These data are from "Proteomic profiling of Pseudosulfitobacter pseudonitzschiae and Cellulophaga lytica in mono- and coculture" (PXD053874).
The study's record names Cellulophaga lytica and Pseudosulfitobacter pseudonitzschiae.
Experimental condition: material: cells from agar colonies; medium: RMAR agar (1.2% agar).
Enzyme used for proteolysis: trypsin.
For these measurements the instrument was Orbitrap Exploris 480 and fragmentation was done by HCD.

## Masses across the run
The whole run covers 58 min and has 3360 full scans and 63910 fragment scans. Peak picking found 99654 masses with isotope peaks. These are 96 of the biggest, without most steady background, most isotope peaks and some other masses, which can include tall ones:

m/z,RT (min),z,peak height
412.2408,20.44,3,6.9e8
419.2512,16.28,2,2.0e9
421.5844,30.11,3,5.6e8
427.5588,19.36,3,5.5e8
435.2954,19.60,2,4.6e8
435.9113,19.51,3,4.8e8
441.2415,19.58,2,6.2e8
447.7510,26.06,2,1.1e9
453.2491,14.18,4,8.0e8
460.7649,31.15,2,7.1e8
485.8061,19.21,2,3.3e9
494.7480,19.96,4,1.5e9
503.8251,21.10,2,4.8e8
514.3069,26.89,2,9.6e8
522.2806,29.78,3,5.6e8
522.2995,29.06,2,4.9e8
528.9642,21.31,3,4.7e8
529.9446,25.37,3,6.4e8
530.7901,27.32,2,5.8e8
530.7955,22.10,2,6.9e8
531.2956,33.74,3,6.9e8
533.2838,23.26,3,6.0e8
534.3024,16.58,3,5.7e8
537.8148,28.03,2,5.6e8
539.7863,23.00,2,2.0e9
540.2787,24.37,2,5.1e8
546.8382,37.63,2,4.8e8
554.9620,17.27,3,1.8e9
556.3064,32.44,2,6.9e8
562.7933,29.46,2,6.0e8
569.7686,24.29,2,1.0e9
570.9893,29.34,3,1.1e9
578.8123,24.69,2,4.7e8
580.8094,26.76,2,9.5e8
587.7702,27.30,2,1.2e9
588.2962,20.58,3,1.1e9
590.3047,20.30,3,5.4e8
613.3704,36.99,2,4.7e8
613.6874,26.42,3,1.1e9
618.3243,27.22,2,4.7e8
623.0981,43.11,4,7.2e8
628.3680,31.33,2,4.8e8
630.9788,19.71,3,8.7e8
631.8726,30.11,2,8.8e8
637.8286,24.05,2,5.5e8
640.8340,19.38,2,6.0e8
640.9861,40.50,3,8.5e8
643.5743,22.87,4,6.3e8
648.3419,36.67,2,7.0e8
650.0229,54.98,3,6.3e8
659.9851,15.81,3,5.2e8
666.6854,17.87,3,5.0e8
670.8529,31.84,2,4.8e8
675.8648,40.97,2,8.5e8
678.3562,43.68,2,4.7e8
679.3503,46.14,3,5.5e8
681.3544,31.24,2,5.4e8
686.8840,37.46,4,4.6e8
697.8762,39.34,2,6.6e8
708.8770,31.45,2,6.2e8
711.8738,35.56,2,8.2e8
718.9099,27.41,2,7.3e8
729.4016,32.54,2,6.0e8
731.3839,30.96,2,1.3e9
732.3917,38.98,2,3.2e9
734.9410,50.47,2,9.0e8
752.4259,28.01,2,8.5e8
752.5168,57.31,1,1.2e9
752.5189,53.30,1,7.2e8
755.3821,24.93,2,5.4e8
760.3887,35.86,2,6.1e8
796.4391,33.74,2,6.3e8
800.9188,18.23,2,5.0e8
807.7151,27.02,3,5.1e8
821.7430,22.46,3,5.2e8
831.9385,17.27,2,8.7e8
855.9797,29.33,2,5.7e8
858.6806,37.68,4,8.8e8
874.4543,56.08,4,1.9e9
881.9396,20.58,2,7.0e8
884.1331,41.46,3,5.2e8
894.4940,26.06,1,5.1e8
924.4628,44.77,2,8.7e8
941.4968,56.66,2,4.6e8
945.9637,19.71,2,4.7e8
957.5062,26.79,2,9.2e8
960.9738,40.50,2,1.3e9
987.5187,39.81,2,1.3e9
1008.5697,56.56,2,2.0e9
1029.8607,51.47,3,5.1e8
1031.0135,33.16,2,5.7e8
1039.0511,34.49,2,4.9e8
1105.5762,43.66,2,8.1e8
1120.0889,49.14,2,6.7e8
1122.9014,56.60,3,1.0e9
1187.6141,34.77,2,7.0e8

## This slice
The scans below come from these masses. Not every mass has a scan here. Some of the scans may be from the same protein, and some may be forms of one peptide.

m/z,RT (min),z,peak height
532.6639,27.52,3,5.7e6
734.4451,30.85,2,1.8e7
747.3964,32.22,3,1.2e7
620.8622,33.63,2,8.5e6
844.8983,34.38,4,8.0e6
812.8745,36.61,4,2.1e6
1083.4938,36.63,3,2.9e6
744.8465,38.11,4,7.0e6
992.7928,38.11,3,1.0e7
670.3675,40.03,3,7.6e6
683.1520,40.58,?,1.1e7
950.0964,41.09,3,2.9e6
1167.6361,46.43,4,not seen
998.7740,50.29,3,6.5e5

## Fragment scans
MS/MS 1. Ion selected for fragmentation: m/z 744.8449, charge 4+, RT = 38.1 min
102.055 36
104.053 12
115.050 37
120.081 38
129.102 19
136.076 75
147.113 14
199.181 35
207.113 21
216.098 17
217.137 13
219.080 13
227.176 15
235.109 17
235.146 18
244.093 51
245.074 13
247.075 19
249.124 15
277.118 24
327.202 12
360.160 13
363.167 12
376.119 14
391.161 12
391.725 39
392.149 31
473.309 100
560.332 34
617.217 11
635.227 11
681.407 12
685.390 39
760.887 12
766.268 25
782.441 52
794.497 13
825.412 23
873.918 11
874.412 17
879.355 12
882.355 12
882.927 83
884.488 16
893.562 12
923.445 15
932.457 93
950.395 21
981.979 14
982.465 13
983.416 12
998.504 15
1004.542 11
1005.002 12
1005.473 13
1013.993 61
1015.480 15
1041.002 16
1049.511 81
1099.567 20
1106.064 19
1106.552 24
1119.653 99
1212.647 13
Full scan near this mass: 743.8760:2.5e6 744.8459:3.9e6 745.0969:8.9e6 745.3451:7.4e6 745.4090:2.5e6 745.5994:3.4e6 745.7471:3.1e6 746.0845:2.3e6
Peak identities:
ion	m/z
y1	147.113
y4	473.309
y6	685.390
y7	782.441
y7++	391.725
y10	1099.567
y11	1212.647
y14++	760.887
y15++	825.412
y16++	882.927
y17++	932.457
y18++	1013.993
y19++	1049.511
b2	115.050
b3	244.093
b4	391.161
b6	635.227
b7	766.268
b8	879.355
b9	950.395
y1-H2O	129.102
y16-H2O++	873.918
y16-NH3++	874.412
y17-H2O++	923.445
y18-NH3++	1005.473
y19-NH3++	1041.002
b6-H2O	617.217
a3	216.098
a4	363.167
AY-CO internal	207.113
DM-CO internal	219.080
AY internal	235.109
DM internal	247.075
EF-CO internal	249.124
EF internal	277.118
PTK internal	327.202
DMI internal	360.160
EDM internal	376.119
imm E	102.055
imm M	104.053
imm F	120.081
imm Y	136.076
Assignment: GGEFEDMIAYVDENGHLTDTPPDPTKK, confident, 99%

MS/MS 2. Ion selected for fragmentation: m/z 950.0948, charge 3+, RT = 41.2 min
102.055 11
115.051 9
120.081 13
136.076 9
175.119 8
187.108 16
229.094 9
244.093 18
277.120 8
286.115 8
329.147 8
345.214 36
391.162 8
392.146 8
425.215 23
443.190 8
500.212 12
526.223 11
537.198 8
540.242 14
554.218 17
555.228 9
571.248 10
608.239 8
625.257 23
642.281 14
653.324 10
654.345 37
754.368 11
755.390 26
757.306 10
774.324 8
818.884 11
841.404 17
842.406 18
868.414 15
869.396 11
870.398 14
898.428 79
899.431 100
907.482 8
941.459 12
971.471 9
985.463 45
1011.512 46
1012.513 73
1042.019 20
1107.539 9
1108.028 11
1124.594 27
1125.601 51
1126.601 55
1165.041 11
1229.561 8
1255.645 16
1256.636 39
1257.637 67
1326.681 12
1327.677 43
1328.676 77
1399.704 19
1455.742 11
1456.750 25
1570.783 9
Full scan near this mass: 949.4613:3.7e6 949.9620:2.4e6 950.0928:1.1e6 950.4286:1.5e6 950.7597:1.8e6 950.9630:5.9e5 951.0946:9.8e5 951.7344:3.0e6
Compared with scan 1, the neutral mass is about 128.09 Da lighter. Recurring here: scan 1's b2, b3 and b4. Shifted by that mass, divided by the ion's charge: that scan's y4 to 345.214 (y3 here), y7 to 654.345 (y6 here), y10 to 971.471 (y9 here), y16++ to 818.884 (y15++ here), y17++ to 868.414 (y16++ here).
Peak identities:
ion	m/z
y3	345.214
y6	654.345
y7	755.390
y9	971.471
y15++	818.884
y16++	868.414
y18++	985.463
y21++	1165.041
y22++	1229.561
b2	115.051
b3	244.093
b4	391.162
FED internal	392.146
imm E	102.055
imm F	120.081
imm Y	136.076
Assignment: GGEFEDMIAYVDENGHLTDTPPDPTK, confident, 99%
Probably co-isolated: DVNNGAAMLLGSTLDSYR, 2+, precursor 948.96. Ions: y1 175.119, b3 329.147, y3 425.215, b4 443.190, b5 500.212, y4 540.242, b6 571.248, y5 653.324, y7 841.404, y8 898.428, y9 1011.512, y10 1124.594, y11 1255.645, y12 1326.681

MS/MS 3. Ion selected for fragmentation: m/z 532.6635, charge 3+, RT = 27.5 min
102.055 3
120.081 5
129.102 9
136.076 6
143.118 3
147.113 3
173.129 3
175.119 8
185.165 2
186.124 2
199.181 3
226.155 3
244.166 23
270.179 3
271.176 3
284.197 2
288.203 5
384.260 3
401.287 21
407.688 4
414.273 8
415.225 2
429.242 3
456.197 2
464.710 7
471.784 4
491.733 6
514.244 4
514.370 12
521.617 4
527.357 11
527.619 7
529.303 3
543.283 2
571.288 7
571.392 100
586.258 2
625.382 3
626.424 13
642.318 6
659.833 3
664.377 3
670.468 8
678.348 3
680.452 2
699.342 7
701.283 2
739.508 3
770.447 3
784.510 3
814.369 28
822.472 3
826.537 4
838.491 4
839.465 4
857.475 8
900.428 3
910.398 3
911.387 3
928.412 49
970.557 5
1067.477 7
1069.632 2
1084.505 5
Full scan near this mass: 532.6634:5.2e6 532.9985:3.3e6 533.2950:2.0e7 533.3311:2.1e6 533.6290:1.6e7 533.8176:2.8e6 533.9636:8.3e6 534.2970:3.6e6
Peak identities:
ion	m/z
y1	147.113
y2	244.166
y4	414.273
y5	527.357
y6	626.424
y7	739.508
y8	826.537
b7	770.447
b8	857.475
b8++	429.242
b9	970.557
b10	1069.632
y1-H2O	129.102
y2-H2O	226.155
b8-H2O	839.465
imm E	102.055
Assignment: KVKVDAESIVIGIPK, confident, 99%

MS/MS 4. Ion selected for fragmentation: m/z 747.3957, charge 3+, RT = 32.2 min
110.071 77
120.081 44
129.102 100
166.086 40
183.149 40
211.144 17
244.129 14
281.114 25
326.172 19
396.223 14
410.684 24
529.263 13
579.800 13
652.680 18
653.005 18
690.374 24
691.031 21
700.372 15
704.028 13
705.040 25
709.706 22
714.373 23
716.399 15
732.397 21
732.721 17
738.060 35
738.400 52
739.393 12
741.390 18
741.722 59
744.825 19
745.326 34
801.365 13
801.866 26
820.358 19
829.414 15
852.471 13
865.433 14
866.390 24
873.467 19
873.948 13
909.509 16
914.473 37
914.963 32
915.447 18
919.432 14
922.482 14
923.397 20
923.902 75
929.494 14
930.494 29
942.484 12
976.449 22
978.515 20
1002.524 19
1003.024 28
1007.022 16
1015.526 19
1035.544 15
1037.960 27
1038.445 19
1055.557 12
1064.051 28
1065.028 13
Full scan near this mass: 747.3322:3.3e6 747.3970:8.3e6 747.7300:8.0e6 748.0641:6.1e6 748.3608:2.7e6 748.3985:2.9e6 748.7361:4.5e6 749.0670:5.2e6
Peak identities: -
Assignment: unidentified

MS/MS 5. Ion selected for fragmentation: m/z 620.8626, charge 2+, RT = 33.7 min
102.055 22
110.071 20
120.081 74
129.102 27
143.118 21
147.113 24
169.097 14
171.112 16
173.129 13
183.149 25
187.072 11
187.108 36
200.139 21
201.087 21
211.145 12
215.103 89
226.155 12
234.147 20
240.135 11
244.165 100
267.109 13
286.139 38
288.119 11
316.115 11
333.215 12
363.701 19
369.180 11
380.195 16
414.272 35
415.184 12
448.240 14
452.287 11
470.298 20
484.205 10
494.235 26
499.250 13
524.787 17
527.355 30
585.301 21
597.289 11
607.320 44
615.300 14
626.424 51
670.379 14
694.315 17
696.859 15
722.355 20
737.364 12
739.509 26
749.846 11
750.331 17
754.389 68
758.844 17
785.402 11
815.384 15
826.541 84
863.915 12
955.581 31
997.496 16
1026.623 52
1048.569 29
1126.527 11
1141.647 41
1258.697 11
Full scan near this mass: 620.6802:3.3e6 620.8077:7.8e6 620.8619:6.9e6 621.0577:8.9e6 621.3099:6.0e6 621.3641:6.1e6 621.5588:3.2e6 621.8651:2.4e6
Compared with scan 3, the neutral mass is about 355.26 Da lighter. Recurring here: that scan's y1, y2, y4, y5, y6, y7 and y8. Shifted by that mass: that scan's b7 to 415.184 (b4 here), b9 to 615.300 (b6 here).
Peak identities:
ion	m/z
y1	147.113
y2	244.165
y4	414.272
y5	527.355
y6	626.424
y7	739.509
y8	826.541
y9	955.581
y10	1026.623
y11	1141.647
b2	215.103
b3	286.139
b4	415.184
b6	615.300
y1-H2O	129.102
y2-H2O	226.155
b5-H2O	484.205
b6-H2O	597.289
a2	187.108
IG-CO internal	143.118
IG internal	171.112
IP-CO internal	183.149
DA internal	187.072
AE internal	201.087
IP internal	211.145
AES internal	288.119
DAE internal	316.115
imm E	102.055
Assignment: VDAESIVIGIPK, confident, 99%
Probably co-isolated: NIEHLFPLENFEFQHHDVSK, 4+, precursor 620.81. Ions: y3 333.215, y4 448.240, b4 494.235, y5 585.301, b5 607.320, y6 722.355, b6 754.389, y9 1126.527

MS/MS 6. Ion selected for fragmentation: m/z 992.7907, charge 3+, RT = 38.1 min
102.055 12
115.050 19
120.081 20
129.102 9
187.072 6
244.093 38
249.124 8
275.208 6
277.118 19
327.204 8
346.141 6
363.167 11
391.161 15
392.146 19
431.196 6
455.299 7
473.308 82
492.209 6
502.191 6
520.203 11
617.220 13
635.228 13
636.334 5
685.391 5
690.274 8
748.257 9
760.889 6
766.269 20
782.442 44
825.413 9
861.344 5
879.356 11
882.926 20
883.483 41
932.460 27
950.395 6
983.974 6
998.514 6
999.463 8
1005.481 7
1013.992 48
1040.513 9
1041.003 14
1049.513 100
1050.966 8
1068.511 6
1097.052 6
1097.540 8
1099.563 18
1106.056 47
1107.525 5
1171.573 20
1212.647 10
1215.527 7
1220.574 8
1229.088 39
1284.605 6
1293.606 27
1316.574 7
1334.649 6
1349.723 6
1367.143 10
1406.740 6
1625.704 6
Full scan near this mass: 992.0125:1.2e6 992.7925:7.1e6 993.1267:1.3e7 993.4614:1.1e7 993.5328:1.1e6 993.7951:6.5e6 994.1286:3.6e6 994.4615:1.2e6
Same neutral mass as scan 1, in a different charge state and at about the same time. The peaks in common include that scan's y10, y11, y14++, y15++, y16++, y17++, y18++ and y19++.
Peak identities:
ion	m/z
y2	275.208
y4	473.308
y6	685.391
y7	782.442
y8	883.483
y9	998.514
y10	1099.563
y11	1212.647
y13	1406.740
y14++	760.889
y15++	825.413
y16++	882.926
y17++	932.460
y18++	1013.992
y19++	1049.513
y20++	1106.056
y21++	1171.573
y22++	1229.088
y23++	1293.606
y24++	1367.143
b2	115.050
b3	244.093
b4	391.161
b5	520.203
b6	635.228
b7	766.269
b8	879.356
b9	950.395
y1-H2O	129.102
y4-H2O	455.299
y18-NH3++	1005.481
y19-H2O++	1040.513
y19-NH3++	1041.003
y20-H2O++	1097.052
y20-NH3++	1097.540
y22-NH3++	1220.574
y23-H2O++	1284.605
b5-H2O	502.191
b6-H2O	617.220
b7-H2O	748.257
b8-H2O	861.344
a4	363.167
a5	492.209
GE internal	187.072
EF-CO internal	249.124
EF internal	277.118
PTK internal	327.204
FED internal	392.146
DMIA internal	431.196
PPDPTK internal	636.334
imm E	102.055
imm F	120.081
Assignment: GGEFEDMIAYVDENGHLTDTPPDPTKK, confident, 99%

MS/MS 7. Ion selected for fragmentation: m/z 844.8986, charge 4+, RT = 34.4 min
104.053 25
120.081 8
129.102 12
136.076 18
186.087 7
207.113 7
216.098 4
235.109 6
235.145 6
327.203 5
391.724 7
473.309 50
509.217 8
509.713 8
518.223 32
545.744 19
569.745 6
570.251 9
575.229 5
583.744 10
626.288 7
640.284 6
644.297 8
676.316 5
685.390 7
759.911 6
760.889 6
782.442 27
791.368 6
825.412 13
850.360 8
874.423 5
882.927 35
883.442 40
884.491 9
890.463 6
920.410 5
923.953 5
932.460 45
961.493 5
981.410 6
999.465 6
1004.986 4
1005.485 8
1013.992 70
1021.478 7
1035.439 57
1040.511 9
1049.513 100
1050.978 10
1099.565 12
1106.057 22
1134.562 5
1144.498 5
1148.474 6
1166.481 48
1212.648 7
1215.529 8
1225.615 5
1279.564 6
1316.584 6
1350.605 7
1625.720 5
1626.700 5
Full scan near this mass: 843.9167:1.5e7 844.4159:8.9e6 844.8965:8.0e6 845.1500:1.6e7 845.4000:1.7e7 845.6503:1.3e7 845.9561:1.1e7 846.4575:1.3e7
Compared with scan 1, the neutral mass is about 400.21 Da heavier. Recurring here: scan 1's y10, y11, y14++, y15++, y16++, y17++, y18++ and y19++. Shifted by that mass: that scan's b3 to 644.297 (b7 here), b4 to 791.368 (b8 here), b6 to 1035.439 (b10 here), b7 to 1166.481 (b11 here), b8 to 1279.564 (b12 here).
Peak identities:
ion	m/z
y4	473.309
y6	685.390
y7	782.442
y7++	391.724
y10	1099.565
y11	1212.648
y14++	760.889
y15++	825.412
y16++	882.927
y17++	932.460
y18++	1013.992
y19++	1049.513
y20++	1106.057
b2	186.087
b7	644.297
b8	791.368
b9	920.410
b10	1035.439
b10++	518.223
b11	1166.481
b11++	583.744
b12	1279.564
b12++	640.284
b13	1350.605
y1-H2O	129.102
y17-NH3++	923.953
y18-H2O++	1004.986
y18-NH3++	1005.485
y19-H2O++	1040.511
b7-H2O	626.288
b10-H2O++	509.217
b10-NH3++	509.713
b11-H2O	1148.474
b11-NH3++	575.229
AY-CO internal	207.113
AY internal	235.109
PTK internal	327.203
imm M	104.053
imm F	120.081
imm Y	136.076
Assignment: ANSKGGEFEDMIAYVDENGHLTDTPPDPTKK, confident, 99%

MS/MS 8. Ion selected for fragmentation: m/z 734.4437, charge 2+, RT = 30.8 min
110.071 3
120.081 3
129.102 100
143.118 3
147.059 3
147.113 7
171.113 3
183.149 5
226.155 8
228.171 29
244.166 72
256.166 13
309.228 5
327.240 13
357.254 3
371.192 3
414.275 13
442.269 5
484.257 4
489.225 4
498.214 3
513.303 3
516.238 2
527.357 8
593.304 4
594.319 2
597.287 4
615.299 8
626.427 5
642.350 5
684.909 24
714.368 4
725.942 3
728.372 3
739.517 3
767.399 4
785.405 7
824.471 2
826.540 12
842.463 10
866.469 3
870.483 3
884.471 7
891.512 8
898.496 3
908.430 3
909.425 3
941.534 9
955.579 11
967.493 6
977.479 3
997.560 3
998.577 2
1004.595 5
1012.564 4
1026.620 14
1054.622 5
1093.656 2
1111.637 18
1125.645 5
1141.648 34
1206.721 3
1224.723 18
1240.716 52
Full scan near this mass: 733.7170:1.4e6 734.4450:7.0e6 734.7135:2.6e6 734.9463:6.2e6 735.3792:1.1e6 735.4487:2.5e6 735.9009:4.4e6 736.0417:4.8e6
Relative to scan 3, this peptide measures about 128.10 Da lighter. The peaks in common include that scan's y1, y2, y4, y5, y6, y7 and y8. Shifted by that mass: scan 3's b7 to 642.350 (b6 here), b9 to 842.463 (b8 here), b10 to 941.534 (b9 here).
Peak identities:
ion	m/z
y1	147.113
y2	244.166
y3	357.254
y4	414.275
y5	527.357
y6	626.427
y7	739.517
y8	826.540
y9	955.579
y10	1026.620
y11	1141.648
y12	1240.716
y13++	684.909
b2	228.171
b3	327.240
b4	442.269
b5	513.303
b6	642.350
b8	842.463
b9	941.534
b10	1054.622
b11	1111.637
b12	1224.723
y1-H2O	129.102
y2-H2O	226.155
b3-H2O	309.228
b12-H2O	1206.721
IG-CO internal	143.118
IG internal	171.113
Assignment: VKVDAESIVIGIPK, confident, 99%

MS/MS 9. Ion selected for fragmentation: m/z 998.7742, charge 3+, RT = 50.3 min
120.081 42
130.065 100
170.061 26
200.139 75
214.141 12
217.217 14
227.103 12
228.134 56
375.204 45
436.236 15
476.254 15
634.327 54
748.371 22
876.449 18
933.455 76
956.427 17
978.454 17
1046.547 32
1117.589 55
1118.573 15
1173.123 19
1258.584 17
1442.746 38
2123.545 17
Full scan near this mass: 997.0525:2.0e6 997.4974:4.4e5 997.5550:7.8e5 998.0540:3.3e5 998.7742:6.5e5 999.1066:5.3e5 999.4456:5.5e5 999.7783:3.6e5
Peak identities: -
Assignment: not identified

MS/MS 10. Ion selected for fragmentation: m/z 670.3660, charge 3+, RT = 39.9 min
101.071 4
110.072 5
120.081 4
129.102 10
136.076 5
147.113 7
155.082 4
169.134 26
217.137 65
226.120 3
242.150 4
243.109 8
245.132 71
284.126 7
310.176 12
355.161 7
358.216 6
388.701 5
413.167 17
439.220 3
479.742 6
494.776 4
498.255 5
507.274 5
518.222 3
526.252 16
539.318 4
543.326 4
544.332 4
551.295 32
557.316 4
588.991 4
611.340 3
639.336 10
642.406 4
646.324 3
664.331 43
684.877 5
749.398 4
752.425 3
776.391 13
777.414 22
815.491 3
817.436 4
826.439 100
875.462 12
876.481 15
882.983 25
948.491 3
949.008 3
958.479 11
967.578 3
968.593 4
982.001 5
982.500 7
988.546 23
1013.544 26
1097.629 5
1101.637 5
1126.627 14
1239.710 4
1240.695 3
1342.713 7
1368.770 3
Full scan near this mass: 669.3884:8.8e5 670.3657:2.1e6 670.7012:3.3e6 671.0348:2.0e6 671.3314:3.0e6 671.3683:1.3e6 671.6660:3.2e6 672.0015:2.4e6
Peak identities: -
Assignment: not identified

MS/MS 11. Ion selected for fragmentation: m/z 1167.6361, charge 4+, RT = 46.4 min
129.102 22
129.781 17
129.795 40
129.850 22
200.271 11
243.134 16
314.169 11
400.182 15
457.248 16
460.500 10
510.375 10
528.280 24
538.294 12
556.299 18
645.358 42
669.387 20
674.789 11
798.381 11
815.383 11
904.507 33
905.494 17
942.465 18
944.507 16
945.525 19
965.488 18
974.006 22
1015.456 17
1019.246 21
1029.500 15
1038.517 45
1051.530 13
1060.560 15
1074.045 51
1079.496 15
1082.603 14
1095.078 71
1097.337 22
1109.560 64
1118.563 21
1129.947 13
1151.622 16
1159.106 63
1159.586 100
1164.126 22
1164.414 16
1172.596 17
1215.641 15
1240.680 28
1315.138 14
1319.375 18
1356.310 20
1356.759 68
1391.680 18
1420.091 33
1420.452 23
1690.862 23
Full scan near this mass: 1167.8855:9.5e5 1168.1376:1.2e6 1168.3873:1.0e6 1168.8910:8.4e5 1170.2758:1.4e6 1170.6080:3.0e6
Peak identities: -
Assignment: unknown

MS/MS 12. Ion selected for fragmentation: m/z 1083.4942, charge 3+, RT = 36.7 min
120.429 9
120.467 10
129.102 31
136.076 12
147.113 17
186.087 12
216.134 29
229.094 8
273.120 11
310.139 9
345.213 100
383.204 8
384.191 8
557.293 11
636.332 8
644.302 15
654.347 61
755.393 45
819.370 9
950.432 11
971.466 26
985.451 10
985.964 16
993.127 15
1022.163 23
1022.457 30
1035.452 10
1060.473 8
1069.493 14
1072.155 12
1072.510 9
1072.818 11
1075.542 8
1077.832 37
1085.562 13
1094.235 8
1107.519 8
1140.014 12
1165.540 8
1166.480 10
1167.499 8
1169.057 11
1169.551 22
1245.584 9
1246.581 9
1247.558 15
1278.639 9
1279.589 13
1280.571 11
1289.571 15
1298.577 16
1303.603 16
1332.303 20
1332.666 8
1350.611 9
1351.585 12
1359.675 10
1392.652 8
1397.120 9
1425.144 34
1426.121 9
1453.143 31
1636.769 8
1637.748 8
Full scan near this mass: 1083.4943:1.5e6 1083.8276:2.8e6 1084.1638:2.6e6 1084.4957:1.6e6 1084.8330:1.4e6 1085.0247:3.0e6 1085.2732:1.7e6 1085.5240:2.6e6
Relative to scan 7, this peptide measures about 128.10 Da lighter. Shared peaks include scan 7's b2, b7, b10, b11 and b13. Shifted by that mass, divided by the ion's charge: scan 7's y4 to 345.213 (y3 here), y6 to 557.293 (y5 here), y7 to 654.347 (y6 here), y10 to 971.466 (y9 here), y19++ to 985.451 (y18++ here).
Peak identities:
ion	m/z
y1	147.113
y3	345.213
y5	557.293
y6	654.347
y7	755.393
y9	971.466
y12	1278.639
y13	1392.652
y15	1636.769
y18++	985.451
y20++	1107.519
b2	186.087
b3	273.120
b7	644.302
b10	1035.452
b11	1166.480
b13	1350.611
b23++	1247.558
y1-H2O	129.102
y6-H2O	636.332
b4-H2O	383.204
b4-NH3	384.191
b24-NH3++	1289.571
prec-NH3+++	1077.832
SK internal	216.134
PPD internal	310.139
imm Y	136.076
Assignment: ANSKGGEFEDMIAYVDENGHLTDTPPDPTK, confident, 99%

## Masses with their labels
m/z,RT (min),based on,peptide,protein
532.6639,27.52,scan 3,KVKVDAESIVIGIPK,Cold-shock protein DNA-binding protein (F0RB52)
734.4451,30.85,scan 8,VKVDAESIVIGIPK,Cold-shock protein DNA-binding protein (F0RB52)
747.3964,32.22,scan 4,unassigned,-
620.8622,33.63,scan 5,VDAESIVIGIPK,Cold-shock protein DNA-binding protein (F0RB52)
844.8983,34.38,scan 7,ANSKGGEFEDMIAYVDENGHLTDTPPDPTKK,Cold-shock protein DNA-binding protein (F0RB52)
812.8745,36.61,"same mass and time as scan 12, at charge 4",ANSKGGEFEDMIAYVDENGHLTDTPPDPTK,Cold-shock protein DNA-binding protein (F0RB52)
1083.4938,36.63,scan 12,ANSKGGEFEDMIAYVDENGHLTDTPPDPTK,Cold-shock protein DNA-binding protein (F0RB52)
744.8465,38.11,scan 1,GGEFEDMIAYVDENGHLTDTPPDPTKK,Cold-shock protein DNA-binding protein (F0RB52)
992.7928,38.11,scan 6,GGEFEDMIAYVDENGHLTDTPPDPTKK,Cold-shock protein DNA-binding protein (F0RB52)
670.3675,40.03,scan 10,unassigned,-
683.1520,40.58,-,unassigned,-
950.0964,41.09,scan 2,GGEFEDMIAYVDENGHLTDTPPDPTK,Cold-shock protein DNA-binding protein (F0RB52)
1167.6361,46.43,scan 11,unassigned,-
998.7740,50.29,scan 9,unassigned,-

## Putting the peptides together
- Scans 1, 2, 3, 5, 6, 7, 8 and 12: 7 peptides of Cold-shock protein DNA-binding protein (Celly_2812, F0RB52). These scans cover residues 33-77 of its 149 residues.